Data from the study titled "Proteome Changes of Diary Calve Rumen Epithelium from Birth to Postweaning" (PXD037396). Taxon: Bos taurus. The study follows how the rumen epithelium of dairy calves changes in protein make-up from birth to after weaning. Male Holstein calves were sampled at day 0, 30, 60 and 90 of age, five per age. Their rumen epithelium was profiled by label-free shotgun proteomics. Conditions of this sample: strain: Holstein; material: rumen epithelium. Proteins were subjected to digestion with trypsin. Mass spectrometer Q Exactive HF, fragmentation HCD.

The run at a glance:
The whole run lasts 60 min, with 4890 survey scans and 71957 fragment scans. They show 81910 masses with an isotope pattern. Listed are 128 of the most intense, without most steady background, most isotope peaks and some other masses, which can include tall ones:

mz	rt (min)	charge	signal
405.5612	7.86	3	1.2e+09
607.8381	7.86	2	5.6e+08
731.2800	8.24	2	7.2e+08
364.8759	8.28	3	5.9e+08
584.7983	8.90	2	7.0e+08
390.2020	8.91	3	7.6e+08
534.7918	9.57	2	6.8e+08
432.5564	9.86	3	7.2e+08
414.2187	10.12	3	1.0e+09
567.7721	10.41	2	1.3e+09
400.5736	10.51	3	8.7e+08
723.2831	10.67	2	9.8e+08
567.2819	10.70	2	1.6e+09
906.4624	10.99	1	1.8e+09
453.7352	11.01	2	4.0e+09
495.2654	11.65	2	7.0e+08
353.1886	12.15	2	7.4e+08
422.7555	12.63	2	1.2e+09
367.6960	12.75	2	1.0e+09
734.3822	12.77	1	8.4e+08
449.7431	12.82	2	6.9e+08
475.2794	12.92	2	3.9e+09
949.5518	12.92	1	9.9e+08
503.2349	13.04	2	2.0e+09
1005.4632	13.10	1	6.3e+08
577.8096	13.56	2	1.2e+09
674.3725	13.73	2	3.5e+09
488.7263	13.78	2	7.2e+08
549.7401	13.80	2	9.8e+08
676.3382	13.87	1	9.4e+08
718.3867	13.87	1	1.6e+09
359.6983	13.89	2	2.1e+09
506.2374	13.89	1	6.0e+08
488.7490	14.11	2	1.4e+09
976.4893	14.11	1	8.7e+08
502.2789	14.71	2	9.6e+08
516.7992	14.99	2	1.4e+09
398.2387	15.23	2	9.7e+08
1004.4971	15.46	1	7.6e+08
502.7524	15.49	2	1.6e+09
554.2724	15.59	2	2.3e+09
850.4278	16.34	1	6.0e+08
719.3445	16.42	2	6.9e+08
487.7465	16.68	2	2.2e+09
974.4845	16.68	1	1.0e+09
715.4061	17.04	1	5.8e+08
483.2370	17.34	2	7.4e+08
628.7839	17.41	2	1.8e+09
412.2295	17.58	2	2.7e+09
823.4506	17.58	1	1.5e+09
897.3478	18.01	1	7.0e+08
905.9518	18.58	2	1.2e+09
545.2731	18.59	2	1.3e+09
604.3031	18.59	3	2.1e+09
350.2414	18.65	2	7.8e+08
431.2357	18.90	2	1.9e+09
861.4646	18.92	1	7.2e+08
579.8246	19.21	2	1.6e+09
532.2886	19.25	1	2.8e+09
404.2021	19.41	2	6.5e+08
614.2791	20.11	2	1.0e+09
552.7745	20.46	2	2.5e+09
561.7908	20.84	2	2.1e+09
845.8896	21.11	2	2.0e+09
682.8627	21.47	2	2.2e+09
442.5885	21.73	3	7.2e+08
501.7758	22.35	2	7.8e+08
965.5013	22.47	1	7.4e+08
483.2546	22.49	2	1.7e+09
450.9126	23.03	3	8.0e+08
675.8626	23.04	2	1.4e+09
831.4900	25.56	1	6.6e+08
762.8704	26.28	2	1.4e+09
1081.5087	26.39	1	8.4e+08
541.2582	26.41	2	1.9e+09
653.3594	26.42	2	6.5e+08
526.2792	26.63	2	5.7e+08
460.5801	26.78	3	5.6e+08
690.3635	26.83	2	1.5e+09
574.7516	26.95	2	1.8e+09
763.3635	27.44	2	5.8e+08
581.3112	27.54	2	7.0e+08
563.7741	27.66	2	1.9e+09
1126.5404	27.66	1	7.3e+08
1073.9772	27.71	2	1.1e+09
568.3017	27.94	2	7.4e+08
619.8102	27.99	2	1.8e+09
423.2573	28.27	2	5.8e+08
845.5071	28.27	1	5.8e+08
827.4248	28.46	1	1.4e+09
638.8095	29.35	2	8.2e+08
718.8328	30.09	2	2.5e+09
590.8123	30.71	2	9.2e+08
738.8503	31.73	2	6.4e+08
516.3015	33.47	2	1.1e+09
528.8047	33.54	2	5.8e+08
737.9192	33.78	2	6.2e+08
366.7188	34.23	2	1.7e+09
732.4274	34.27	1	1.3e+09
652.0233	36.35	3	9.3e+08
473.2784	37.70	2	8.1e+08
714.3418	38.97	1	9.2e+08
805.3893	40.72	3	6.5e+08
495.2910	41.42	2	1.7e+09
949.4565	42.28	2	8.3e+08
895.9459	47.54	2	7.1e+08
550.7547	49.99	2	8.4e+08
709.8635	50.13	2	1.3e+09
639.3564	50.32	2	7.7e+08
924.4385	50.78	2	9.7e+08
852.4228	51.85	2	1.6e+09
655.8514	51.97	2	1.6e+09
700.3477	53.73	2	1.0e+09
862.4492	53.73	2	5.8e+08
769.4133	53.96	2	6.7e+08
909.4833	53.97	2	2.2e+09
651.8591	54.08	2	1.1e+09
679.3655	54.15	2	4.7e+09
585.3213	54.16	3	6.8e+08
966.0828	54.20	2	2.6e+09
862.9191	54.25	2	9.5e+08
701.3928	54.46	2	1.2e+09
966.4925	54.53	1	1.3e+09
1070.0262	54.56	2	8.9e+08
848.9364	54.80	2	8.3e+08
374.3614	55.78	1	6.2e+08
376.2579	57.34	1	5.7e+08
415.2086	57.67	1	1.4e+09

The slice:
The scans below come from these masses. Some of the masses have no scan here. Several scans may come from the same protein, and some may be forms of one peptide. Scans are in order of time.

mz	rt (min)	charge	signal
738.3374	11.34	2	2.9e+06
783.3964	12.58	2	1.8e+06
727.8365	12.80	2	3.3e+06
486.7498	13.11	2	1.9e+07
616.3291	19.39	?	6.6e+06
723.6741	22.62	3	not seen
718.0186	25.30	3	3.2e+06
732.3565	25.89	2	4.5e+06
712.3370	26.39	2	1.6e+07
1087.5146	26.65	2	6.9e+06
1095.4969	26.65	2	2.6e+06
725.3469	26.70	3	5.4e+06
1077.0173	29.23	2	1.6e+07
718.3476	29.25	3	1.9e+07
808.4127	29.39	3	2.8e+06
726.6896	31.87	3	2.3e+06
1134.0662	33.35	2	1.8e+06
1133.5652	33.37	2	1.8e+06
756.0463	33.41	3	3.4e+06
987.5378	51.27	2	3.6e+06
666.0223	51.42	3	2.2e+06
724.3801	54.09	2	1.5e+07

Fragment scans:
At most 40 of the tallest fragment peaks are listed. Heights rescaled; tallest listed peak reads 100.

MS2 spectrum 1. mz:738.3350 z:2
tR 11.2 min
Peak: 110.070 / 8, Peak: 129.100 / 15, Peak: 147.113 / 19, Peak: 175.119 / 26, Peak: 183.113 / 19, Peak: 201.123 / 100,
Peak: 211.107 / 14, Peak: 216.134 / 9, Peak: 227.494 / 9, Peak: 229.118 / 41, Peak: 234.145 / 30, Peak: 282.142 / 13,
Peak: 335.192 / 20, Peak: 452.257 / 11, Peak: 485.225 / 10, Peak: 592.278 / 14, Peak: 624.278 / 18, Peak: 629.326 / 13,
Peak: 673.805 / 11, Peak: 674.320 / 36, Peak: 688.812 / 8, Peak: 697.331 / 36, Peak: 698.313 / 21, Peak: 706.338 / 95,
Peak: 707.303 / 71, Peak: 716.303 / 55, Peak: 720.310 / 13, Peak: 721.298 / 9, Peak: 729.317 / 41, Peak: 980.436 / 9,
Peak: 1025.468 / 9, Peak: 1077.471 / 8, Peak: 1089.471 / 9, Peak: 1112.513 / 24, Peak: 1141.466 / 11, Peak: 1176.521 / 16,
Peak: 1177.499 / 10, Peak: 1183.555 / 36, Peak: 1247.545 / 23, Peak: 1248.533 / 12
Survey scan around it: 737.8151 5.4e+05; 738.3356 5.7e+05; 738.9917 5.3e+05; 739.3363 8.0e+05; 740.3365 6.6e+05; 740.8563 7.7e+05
Putative peptide: EVASNTEM[+15.9949]IQTSK plus a sodium ion in place of a proton (+21.982 Da), site not determined (prob. 0.90)
Fragment matches: 129.100 = y1-H2O; 147.113 = y1; 201.123 = a2; 211.107 = b2-H2O; 216.134 = y2-H2O; 229.118 = b2; 234.145 = y2; 282.142 = b3-H2O; 335.192 = y3; 592.278 = y11-CH4SO++; 624.278 = y11++; 673.805 = y12++; 706.338 = y6-NH3; 729.317 = parent-H2O++; 1089.471 = y9; 1112.513 = y10-CH4SO; 1141.466 = b10; 1176.521 = y10; 1183.555 = y11-CH4SO; 1247.545 = y11

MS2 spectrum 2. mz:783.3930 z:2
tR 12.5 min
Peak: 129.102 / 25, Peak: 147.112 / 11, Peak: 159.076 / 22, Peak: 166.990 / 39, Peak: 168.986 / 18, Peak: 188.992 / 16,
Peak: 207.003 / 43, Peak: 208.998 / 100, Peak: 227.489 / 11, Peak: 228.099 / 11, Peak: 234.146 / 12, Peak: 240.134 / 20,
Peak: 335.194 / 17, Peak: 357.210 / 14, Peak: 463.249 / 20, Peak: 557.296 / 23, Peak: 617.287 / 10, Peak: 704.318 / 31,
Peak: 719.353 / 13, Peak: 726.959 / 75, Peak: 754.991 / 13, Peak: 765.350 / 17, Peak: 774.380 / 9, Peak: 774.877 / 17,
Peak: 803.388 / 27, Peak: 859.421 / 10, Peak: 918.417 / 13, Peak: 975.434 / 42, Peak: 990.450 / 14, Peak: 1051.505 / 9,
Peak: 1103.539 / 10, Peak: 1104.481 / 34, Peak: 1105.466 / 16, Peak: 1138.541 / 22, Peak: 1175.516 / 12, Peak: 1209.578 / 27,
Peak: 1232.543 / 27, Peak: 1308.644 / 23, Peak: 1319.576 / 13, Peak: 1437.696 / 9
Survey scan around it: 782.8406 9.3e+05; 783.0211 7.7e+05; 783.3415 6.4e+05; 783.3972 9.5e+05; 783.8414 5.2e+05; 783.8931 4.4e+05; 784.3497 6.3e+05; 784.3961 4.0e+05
Against scan 1, this peptide measures about 90.12 Da heavier. Shared peaks include that scan's y1, y2 and y3.
Putative peptide: KEVASNTEMIQTSK (prob. 0.99)
Fragment matches: 129.102 = y1-H2O; 147.112 = y1; 234.146 = y2; 240.134 = b2-H2O; 335.194 = y3; 357.210 = b3; 463.249 = y4; 719.353 = y13++; 774.380 = parent-H2O++; 774.877 = parent-NH3++; 859.421 = b8; 990.450 = b9; 1051.505 = y9; 1103.539 = b10; 1138.541 = y10; 1209.578 = y11; 1308.644 = y12; 1437.696 = y13

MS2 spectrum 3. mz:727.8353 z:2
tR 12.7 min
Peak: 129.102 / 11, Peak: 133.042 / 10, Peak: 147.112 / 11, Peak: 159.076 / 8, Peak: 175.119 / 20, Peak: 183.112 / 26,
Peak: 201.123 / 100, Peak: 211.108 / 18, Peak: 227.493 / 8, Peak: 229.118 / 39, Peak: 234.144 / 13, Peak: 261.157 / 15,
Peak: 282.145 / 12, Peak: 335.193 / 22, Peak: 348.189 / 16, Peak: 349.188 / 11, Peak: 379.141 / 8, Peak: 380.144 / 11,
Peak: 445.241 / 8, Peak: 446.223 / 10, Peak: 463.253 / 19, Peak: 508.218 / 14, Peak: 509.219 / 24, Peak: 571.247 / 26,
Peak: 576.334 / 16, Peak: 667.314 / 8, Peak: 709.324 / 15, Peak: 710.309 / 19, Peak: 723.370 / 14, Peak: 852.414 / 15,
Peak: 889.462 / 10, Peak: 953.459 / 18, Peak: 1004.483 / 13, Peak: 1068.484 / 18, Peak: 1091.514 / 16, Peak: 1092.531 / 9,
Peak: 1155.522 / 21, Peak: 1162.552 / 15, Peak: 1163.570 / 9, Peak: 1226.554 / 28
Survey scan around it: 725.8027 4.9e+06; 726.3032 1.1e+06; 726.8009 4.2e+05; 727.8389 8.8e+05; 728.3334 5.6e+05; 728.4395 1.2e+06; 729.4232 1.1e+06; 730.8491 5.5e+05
Compared with scan 1, this peptide measures about 21.00 Da lighter. Shared peaks include that scan's b2, y1, y2 and y3. Moved by the same mass: scan 1's y9 to 1068.484, y10 to 1155.522, y11 to 1226.554.
Putative peptide: EVASN[+0.9840]TEM[+15.9949]IQTSK (prob. 0.99)
Fragment matches: 129.102 = y1-H2O; 147.112 = y1; 159.076 = int AS; 201.123 = a2; 211.108 = b2-H2O; 229.118 = b2; 234.144 = y2; 282.145 = b3-H2O; 335.193 = y3; 445.241 = y4-H2O; 446.223 = y4-NH3; 463.253 = y4; 576.334 = y5; 723.370 = y6; 852.414 = y7; 889.462 = y8-CH4SO; 953.459 = y8; 1004.483 = y9-CH4SO; 1068.484 = y9; 1091.514 = y10-CH4SO; 1155.522 = y10; 1162.552 = y11-CH4SO; 1226.554 = y11

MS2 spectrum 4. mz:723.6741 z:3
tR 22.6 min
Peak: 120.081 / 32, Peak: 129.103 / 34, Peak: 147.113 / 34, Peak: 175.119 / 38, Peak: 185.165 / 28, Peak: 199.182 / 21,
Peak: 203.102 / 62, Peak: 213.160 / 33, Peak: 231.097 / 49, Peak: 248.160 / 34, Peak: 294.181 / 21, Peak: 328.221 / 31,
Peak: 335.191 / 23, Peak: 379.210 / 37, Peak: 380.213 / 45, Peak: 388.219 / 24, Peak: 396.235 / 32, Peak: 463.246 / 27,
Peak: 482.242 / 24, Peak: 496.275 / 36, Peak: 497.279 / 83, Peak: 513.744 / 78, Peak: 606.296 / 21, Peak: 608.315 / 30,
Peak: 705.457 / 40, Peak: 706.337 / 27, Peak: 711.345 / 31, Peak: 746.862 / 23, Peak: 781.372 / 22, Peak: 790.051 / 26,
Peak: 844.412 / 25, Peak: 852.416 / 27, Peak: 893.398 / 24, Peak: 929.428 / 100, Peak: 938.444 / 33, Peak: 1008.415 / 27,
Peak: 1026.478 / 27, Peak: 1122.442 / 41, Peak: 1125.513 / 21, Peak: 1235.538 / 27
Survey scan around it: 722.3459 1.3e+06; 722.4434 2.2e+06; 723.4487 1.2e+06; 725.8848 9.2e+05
Putative peptide: TEELNKEVASN[+0.9840]TEM[+15.9949]IQTSK (prob. 0.50) or TEELNKEVASNTEM[+15.9949]IQTSK at M+1 (prob. 0.10) or TEELN[+0.9840]KEVASNTEM[+15.9949]IQTSK (prob. 0.10)
Fragment matches (first sequence): 129.103 = y1-H2O; 147.113 = y1; 203.102 = a2; 231.097 = b2; 335.191 = y3; 463.246 = y4; 706.337 = y6-NH3; 844.412 = b7; 852.416 = y7

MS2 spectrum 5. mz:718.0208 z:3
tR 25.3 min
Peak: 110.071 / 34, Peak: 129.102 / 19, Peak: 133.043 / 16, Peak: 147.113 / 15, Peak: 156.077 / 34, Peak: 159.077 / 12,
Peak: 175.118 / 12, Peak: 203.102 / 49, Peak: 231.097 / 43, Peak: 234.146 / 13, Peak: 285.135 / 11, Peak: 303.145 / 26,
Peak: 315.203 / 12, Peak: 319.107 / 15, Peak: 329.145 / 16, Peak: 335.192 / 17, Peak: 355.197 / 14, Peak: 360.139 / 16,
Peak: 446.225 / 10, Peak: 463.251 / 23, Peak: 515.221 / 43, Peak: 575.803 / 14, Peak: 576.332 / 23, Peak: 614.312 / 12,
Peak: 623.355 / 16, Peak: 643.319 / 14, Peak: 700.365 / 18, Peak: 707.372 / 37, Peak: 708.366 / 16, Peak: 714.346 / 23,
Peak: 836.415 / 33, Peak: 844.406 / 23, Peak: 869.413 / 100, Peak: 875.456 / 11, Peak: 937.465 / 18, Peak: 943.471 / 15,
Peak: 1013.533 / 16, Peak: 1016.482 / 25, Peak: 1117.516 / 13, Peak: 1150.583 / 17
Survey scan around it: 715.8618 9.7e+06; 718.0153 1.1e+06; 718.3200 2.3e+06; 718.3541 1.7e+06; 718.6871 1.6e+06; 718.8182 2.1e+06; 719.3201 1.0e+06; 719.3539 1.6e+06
Compared with scan 2, this peptide measures about 586.27 Da heavier. Shared peaks include that scan's y1, y2, y3 and y4. Shifted by that mass: scan 2's b3 to 943.471 (b8 here).
Putative peptide: TEELNKEVASNTEMIQTSK (prob. 0.99)
Fragment matches: 129.102 = y1-H2O; 147.113 = y1; 203.102 = a2; 231.097 = b2; 234.146 = y2; 335.192 = y3; 360.139 = b3; 446.225 = y4-NH3; 463.251 = y4; 576.332 = y5; 707.372 = y6; 836.415 = y7; 844.406 = b7; 937.465 = y8; 943.471 = b8

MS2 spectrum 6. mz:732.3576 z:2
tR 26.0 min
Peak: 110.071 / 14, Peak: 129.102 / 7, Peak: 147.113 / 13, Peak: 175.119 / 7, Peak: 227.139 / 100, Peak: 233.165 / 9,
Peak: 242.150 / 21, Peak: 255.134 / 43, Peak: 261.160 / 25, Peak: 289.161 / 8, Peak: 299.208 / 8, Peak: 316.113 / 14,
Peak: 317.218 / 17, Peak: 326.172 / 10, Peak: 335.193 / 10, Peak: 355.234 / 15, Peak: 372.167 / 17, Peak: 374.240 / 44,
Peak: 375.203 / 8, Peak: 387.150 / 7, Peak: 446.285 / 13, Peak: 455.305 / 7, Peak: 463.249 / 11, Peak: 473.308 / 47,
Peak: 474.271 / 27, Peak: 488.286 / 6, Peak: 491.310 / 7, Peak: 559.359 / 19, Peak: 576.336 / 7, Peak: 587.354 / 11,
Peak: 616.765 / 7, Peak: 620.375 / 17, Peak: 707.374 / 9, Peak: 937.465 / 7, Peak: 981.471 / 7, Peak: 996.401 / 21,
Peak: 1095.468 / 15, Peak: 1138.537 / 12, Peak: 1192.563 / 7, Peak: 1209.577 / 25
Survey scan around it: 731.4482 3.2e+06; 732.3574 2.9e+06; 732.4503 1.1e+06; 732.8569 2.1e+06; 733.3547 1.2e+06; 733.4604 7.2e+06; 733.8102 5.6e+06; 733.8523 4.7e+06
Relative to scan 2, this peptide measures about 102.07 Da lighter. Recurring here: that scan's y1, y3, y4, y10 and y11. Moved by the same mass: scan 2's b3 to 255.134 (b2 here).
Putative peptide: [+26.0157]-EVASNTEMIQTSK (prob. 0.85)
Fragment matches: 129.102 = y1-H2O; 147.113 = y1; 227.139 = a2; 255.134 = b2; 326.172 = b3; 335.193 = y3; 463.249 = y4; 576.336 = y5; 707.374 = y6; 937.465 = y8; 1138.537 = y10; 1209.577 = y11

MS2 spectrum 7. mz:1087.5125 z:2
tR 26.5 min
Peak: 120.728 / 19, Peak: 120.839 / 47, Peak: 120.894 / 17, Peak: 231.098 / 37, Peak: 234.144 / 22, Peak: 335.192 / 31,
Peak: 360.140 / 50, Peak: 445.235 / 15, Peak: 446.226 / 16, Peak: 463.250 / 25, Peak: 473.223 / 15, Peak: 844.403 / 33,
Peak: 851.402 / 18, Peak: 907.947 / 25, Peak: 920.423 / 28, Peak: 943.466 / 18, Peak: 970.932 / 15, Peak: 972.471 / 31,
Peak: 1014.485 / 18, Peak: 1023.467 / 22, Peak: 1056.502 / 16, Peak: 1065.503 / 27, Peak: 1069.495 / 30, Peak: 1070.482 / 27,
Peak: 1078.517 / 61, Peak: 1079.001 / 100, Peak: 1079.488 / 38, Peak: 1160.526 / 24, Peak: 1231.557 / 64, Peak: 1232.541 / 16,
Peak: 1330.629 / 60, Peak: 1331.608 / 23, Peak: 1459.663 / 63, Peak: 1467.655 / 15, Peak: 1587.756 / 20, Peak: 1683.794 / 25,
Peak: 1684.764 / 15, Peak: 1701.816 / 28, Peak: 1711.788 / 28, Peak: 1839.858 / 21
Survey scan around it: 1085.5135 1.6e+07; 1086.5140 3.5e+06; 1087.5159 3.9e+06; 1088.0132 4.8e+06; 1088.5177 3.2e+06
Against scan 5, this peptide measures about 21.97 Da heavier. Recurring here: scan 5's b2, b3, b7, b8, y2, y3 and y4.
Putative peptide: TEELNKEVASNTEMIQTSK plus a sodium ion in place of a proton (+21.982 Da), site not determined (prob. 0.90)
Fragment matches: 231.098 = b2; 234.144 = y2; 335.192 = y3; 360.140 = b3; 445.235 = y4-H2O; 446.226 = y4-NH3; 463.250 = y4; 473.223 = b4; 844.403 = b7; 851.402 = y15++; 907.947 = y16++; 920.423 = b16++; 943.466 = b8; 972.471 = y17++; 1078.517 = parent-H2O++; 1079.001 = parent-NH3++; 1160.526 = y10; 1231.557 = y11; 1330.629 = y12; 1459.663 = y13; 1467.655 = b13; 1587.756 = y14; 1683.794 = y15-H2O; 1684.764 = y15-NH3; 1701.816 = y15; 1711.788 = b15; 1839.858 = b16

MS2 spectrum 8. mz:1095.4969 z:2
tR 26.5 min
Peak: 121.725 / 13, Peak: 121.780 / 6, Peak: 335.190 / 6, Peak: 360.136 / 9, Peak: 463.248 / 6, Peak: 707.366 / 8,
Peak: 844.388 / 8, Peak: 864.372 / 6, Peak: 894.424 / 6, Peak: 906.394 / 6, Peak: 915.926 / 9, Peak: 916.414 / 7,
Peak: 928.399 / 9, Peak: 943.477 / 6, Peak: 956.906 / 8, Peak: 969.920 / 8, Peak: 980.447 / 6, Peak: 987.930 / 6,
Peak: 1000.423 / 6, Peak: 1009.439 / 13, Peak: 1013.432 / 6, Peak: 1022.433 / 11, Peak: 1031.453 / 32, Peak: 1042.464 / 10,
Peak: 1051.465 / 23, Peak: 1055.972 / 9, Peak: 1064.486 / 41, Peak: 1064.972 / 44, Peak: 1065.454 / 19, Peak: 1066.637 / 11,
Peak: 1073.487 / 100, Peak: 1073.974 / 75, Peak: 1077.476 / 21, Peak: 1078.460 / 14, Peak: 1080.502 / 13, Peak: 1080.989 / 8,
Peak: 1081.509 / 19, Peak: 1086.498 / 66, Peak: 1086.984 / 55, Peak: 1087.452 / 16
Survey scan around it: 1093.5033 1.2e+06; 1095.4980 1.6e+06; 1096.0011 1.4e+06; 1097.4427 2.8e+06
Putative peptide: TEELNKEVASNTEMIQTSK with a calcium ion in place of two protons (+37.947 Da) (unlocalised) (prob. 0.40)
Fragment matches: 335.190 = y3; 360.136 = b3; 463.248 = y4; 707.366 = y6; 844.388 = b7; 864.372 = b15++; 915.926 = y16++; 928.399 = b16++; 943.477 = b8; 969.920 = b17-H2O++; 980.447 = y17++; 1013.432 = b18-H2O++; 1022.433 = b18++; 1086.498 = parent-H2O++; 1086.984 = parent-NH3++

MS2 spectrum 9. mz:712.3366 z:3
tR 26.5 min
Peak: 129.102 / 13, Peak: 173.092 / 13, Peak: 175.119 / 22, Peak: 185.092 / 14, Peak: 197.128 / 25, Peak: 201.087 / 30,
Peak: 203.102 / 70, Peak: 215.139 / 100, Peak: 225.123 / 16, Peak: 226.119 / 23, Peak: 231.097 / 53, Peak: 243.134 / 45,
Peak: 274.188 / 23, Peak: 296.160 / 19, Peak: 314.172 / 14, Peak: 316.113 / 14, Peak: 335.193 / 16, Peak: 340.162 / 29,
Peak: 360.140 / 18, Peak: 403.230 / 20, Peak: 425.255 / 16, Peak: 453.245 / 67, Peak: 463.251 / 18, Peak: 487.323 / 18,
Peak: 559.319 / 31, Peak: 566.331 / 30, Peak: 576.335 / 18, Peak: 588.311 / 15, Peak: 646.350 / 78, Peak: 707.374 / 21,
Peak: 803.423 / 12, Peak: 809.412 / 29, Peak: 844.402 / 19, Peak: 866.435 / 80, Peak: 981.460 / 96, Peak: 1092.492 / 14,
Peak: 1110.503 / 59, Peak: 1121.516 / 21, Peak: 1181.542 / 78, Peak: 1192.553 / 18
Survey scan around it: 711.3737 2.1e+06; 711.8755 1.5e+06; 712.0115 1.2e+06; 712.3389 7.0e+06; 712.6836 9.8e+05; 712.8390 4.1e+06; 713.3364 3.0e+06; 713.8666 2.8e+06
Putative peptide: TEELNKEVASN[-17.0265]TEMIQTSK (prob. 0.35)
Fragment matches: 129.102 = y1-H2O; 203.102 = a2; 231.097 = b2; 335.193 = y3; 360.140 = b3; 463.251 = y4; 576.335 = y5; 707.374 = y6; 844.402 = b7; 1121.516 = y10; 1181.542 = b11-NH3; 1192.553 = y11

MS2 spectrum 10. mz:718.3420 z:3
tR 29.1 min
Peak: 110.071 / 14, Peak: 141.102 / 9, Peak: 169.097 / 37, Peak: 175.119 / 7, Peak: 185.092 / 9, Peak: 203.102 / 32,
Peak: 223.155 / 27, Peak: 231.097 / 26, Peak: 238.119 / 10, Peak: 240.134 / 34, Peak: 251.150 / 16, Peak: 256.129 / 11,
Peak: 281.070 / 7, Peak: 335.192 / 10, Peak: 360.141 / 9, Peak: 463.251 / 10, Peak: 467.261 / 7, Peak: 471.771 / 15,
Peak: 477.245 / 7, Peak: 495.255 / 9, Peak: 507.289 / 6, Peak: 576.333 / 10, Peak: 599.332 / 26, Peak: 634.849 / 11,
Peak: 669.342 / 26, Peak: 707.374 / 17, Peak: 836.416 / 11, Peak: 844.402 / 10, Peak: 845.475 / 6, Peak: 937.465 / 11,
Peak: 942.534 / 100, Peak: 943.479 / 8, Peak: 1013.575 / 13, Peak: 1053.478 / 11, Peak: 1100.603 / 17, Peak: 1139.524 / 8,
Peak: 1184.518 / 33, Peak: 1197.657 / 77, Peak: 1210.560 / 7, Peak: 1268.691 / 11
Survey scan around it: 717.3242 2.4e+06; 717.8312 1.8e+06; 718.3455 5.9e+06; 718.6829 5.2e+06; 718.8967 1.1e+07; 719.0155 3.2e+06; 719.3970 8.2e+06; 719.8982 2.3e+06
Compared with scan 5, the neutral mass is about 0.96 Da heavier. Recurring here: that scan's b7, b8, y3, y4, y5, y6, y7 and y8.
Putative peptide: TEELNKEVASN[+0.9840]TEMIQTSK (prob. 0.95)
Fragment matches: 203.102 = a2; 231.097 = b2; 335.192 = y3; 360.141 = b3; 463.251 = y4; 576.333 = y5; 707.374 = y6; 836.416 = y7; 844.402 = b7; 937.465 = y8; 943.479 = b8; 1139.524 = y10; 1210.560 = y11

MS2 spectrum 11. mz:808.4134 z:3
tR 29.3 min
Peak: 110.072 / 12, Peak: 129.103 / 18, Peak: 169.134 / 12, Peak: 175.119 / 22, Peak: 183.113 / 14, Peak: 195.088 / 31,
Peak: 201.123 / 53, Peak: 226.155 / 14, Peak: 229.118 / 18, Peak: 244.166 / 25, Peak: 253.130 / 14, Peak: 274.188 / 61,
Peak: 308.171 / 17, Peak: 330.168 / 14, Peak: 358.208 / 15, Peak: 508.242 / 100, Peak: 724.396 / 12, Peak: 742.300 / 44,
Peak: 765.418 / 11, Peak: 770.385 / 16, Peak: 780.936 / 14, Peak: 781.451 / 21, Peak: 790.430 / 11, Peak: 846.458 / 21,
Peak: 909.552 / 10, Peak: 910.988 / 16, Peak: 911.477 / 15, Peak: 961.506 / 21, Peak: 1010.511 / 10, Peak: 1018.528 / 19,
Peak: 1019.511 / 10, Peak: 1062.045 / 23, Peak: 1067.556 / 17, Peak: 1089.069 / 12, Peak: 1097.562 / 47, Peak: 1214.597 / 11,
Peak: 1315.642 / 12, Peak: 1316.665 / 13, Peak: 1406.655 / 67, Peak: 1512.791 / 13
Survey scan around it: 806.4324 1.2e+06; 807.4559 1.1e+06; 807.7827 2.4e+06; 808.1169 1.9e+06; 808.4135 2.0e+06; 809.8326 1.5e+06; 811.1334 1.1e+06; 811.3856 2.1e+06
Putative peptide: EVASNTEMIQTSKTEITDLRR at M+1 (prob. 0.90)
Fragment matches: 175.119 = y1; 201.123 = a2; 229.118 = b2; 330.168 = int ITD; 724.396 = y12++; 780.936 = y13++; 846.458 = y14++; 910.988 = y15++; 961.506 = y16++; 1018.528 = y17++; 1062.045 = y18++; 1097.562 = y19++

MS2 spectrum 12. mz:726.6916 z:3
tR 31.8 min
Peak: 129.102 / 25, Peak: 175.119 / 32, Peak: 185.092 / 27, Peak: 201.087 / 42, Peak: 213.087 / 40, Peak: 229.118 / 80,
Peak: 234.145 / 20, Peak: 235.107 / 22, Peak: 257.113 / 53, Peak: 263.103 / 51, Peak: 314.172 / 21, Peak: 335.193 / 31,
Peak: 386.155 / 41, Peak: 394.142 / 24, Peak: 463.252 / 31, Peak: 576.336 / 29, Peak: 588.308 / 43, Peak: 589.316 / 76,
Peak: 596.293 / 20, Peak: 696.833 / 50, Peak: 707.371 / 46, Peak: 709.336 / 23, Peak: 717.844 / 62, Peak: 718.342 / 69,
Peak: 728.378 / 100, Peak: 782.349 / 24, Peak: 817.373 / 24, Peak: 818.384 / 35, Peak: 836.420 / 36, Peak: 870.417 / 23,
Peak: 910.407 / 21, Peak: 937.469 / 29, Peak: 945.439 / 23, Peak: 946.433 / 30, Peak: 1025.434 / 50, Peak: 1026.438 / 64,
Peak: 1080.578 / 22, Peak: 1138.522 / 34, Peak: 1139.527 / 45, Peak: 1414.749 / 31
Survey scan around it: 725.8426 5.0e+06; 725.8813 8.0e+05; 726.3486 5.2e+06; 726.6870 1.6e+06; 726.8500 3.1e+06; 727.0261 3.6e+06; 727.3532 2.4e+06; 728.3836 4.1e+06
Compared with scan 5, the neutral mass is about 26.01 Da heavier. The peaks in common include that scan's y2, y3, y4, y5, y6, y7 and y8. Moved by the same mass: scan 5's b2 to 257.113, b3 to 386.155, b7 to 870.417.
Putative peptide: [+26.0157]-TEELNKEVASNTEMIQTSK (prob. 0.85)
Fragment matches: 129.102 = y1-H2O; 229.118 = a2; 234.145 = y2; 257.113 = b2; 335.193 = y3; 386.155 = b3; 463.252 = y4; 576.336 = y5; 596.293 = y11-H2O++; 707.371 = y6; 836.420 = y7; 870.417 = b7; 937.469 = y8

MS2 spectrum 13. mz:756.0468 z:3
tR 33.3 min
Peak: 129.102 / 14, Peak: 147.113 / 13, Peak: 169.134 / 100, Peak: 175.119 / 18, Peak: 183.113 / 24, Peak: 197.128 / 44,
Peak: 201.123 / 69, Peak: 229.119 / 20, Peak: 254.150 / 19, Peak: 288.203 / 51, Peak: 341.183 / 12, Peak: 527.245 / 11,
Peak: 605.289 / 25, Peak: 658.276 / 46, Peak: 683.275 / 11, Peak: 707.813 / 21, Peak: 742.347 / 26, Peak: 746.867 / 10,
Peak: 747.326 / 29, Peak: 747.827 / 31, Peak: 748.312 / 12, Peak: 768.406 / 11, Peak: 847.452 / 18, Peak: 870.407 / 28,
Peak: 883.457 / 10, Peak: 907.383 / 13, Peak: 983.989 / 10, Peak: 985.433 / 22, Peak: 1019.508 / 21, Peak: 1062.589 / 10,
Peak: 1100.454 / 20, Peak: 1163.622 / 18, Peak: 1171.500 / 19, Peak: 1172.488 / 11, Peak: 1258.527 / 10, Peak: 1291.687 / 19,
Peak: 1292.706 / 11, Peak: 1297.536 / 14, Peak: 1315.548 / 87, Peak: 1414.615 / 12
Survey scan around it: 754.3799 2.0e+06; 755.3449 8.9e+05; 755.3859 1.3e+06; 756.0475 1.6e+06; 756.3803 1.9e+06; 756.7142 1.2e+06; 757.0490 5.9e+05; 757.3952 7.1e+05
Putative peptide: EVASNTEMIQTSKTEITDLR (prob. 0.99)
Fragment matches: 175.119 = y1; 201.123 = a2; 229.119 = b2; 288.203 = y2; 768.406 = y13++; 847.452 = y7; 883.457 = y15++; 983.989 = y17++; 1019.508 = y18++; 1062.589 = y9; 1163.622 = y10; 1291.687 = y11

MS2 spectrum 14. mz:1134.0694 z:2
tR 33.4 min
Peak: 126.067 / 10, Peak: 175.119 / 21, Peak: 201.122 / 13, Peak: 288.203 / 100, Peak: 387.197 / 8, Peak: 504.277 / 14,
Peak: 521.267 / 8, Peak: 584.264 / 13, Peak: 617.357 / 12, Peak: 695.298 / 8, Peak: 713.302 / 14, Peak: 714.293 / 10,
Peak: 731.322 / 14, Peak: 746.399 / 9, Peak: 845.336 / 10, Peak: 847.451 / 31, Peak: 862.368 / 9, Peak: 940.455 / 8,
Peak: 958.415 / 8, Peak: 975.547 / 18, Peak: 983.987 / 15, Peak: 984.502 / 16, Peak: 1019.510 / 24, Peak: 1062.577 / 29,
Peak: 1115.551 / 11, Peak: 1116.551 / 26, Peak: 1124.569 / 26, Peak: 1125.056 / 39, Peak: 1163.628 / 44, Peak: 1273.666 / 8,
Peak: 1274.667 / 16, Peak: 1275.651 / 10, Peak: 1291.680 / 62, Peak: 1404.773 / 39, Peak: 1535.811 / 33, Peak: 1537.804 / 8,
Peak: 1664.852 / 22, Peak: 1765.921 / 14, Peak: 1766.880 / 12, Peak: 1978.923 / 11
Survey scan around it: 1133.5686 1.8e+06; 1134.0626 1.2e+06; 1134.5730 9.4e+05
Putative peptide: EVASNTEMIQTSKTEITDLR at M+1 (prob. 0.99)
Fragment matches: 175.119 = y1; 201.122 = a2; 288.203 = y2; 504.277 = y4; 584.264 = b6-H2O; 617.357 = y5; 713.302 = b7-H2O; 714.293 = b7-NH3; 731.322 = b7; 746.399 = y6; 845.336 = b8-NH3; 847.451 = y7; 862.368 = b8; 958.415 = b9-NH3; 975.547 = y8; 983.987 = y17++; 1019.510 = y18++; 1062.577 = y9; 1124.569 = parent-H2O++; 1125.056 = parent-NH3++; 1163.628 = y10; 1273.666 = y11-H2O; 1274.667 = y11-NH3; 1291.680 = y11; 1404.773 = y12; 1535.811 = y13; 1664.852 = y14; 1765.921 = y15; 1978.923 = b18

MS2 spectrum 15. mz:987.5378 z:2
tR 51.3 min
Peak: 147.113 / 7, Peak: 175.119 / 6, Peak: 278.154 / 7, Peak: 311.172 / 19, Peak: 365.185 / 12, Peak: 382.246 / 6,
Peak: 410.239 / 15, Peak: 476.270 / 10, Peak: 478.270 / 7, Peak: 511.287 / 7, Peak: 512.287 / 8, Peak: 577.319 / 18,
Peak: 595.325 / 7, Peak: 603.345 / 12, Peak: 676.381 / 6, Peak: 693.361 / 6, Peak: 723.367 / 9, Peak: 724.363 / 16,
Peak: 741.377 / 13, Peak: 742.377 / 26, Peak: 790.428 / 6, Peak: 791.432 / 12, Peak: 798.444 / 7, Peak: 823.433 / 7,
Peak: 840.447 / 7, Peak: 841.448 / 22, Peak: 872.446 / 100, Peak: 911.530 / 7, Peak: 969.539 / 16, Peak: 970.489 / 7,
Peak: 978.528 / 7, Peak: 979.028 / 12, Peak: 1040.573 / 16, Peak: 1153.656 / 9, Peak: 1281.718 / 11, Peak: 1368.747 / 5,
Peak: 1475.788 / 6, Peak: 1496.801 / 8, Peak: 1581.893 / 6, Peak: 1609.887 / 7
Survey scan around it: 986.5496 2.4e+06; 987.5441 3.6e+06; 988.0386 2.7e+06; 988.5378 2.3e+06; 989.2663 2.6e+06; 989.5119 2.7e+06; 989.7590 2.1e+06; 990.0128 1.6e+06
Putative peptide: RTLQGLEIELQSQLSMK (prob. 0.50) or RTIQGLEIELQSQLSMK (prob. 0.50)
The sequence fits with Ile and with Leu.
Fragment matches (first sequence): 147.113 = y1; 278.154 = y2; 365.185 = y3; 478.270 = y4; 693.361 = y6; 798.444 = b7; 840.447 = b15-NH3++; 911.530 = b8; 978.528 = parent-H2O++; 979.028 = parent-NH3++; 1040.573 = b9; 1153.656 = b10; 1281.718 = b11; 1368.747 = b12; 1475.788 = y13; 1496.801 = b13; 1581.893 = a14; 1609.887 = b14

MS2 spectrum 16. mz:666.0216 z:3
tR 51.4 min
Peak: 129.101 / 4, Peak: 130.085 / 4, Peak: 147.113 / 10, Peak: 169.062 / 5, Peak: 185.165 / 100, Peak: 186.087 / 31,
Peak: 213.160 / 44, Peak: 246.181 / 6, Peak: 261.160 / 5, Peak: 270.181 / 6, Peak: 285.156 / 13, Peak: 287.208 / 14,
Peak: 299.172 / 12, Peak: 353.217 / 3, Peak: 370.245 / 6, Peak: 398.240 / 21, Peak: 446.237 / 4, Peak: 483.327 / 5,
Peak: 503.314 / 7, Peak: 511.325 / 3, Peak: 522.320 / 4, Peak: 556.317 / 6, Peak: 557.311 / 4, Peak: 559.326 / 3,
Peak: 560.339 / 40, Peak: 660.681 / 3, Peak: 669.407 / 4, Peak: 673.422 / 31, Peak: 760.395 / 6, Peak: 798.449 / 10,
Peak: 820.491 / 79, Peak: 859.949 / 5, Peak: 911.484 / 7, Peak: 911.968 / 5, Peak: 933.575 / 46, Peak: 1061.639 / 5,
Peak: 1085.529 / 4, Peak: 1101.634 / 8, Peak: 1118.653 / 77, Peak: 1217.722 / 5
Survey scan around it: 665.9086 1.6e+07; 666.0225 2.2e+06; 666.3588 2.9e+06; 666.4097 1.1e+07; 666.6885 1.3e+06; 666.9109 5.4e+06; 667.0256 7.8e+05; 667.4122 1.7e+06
Putative peptide: RTLQGLEIELQSQLSMK + a sodium ion in place of a proton (+21.982 Da) (site open) (prob. 0.20) or RTIQGLEIELQSQLSMK plus a sodium ion in place of a proton (+21.982 Da), site not determined (prob. 0.20)
The sequence fits with Ile and with Leu.
Fragment matches (first sequence): 129.101 = y1-H2O; 130.085 = y1-NH3; 147.113 = y1; 556.317 = b5; 669.407 = b6; 798.449 = b7; 911.968 = y16-NH3++; 1085.529 = y9

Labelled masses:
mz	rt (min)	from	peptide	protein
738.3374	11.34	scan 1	EVASNTEM[+15.9949]IQTSK and a sodium ion in place of a proton (+21.982 Da), position not fixed by the fragments	KRT15
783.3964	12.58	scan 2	KEVASNTEMIQTSK	KRT15
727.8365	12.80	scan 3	EVASN[+0.9840]TEM[+15.9949]IQTSK	KRT15
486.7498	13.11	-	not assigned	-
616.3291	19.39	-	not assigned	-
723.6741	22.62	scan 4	TEELNKEVASN[+0.9840]TEM[+15.9949]IQTSK (only a guess)	KRT15, if the peptide is right
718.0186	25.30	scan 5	TEELNKEVASNTEMIQTSK	KRT15
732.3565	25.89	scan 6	[+26.0157]-EVASNTEMIQTSK	KRT15
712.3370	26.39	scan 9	TEELNKEVASN[-17.0265]TEMIQTSK (only a guess)	KRT15, if the peptide is right
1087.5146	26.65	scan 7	TEELNKEVASNTEMIQTSK and a sodium ion in place of a proton (+21.982 Da), position not fixed by the fragments	KRT15
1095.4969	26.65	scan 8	TEELNKEVASNTEMIQTSK plus a calcium ion in place of two protons (+37.947 Da), site not determined (only a guess)	KRT15, if the peptide is right
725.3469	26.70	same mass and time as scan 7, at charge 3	TEELNKEVASNTEMIQTSK with a sodium ion in place of a proton (+21.982 Da) (unlocalised)	KRT15
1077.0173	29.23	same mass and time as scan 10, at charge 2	TEELNKEVASN[+0.9840]TEMIQTSK	KRT15
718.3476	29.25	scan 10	TEELNKEVASN[+0.9840]TEMIQTSK	KRT15
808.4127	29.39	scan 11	EVASNTEMIQTSKTEITDLRR at M+1	KRT15
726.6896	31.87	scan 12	[+26.0157]-TEELNKEVASNTEMIQTSK	KRT15
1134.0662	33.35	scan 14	EVASNTEMIQTSKTEITDLR at M+1	KRT15
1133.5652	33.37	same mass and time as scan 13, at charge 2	EVASNTEMIQTSKTEITDLR	KRT15
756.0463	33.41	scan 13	EVASNTEMIQTSKTEITDLR	KRT15
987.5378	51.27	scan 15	RTLQGLEIELQSQLSMK (I or L uncertain)	KRT15
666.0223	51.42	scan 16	RTLQGLEIELQSQLSMK, carrying a sodium ion in place of a proton (+21.982 Da) at an undetermined site (only a guess)	KRT15, if the peptide is right
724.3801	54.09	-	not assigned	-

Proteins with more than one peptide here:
- Scans 1, 2, 3, 5, 6, 7, 10, 11, 12, 13, 14 and 15: 6 peptides of KRT15 protein (KRT15, Q17QL7). These scans cover residues 299-341 of its 453 residues. Scans 4, 8, 9 and 16 may belong here too.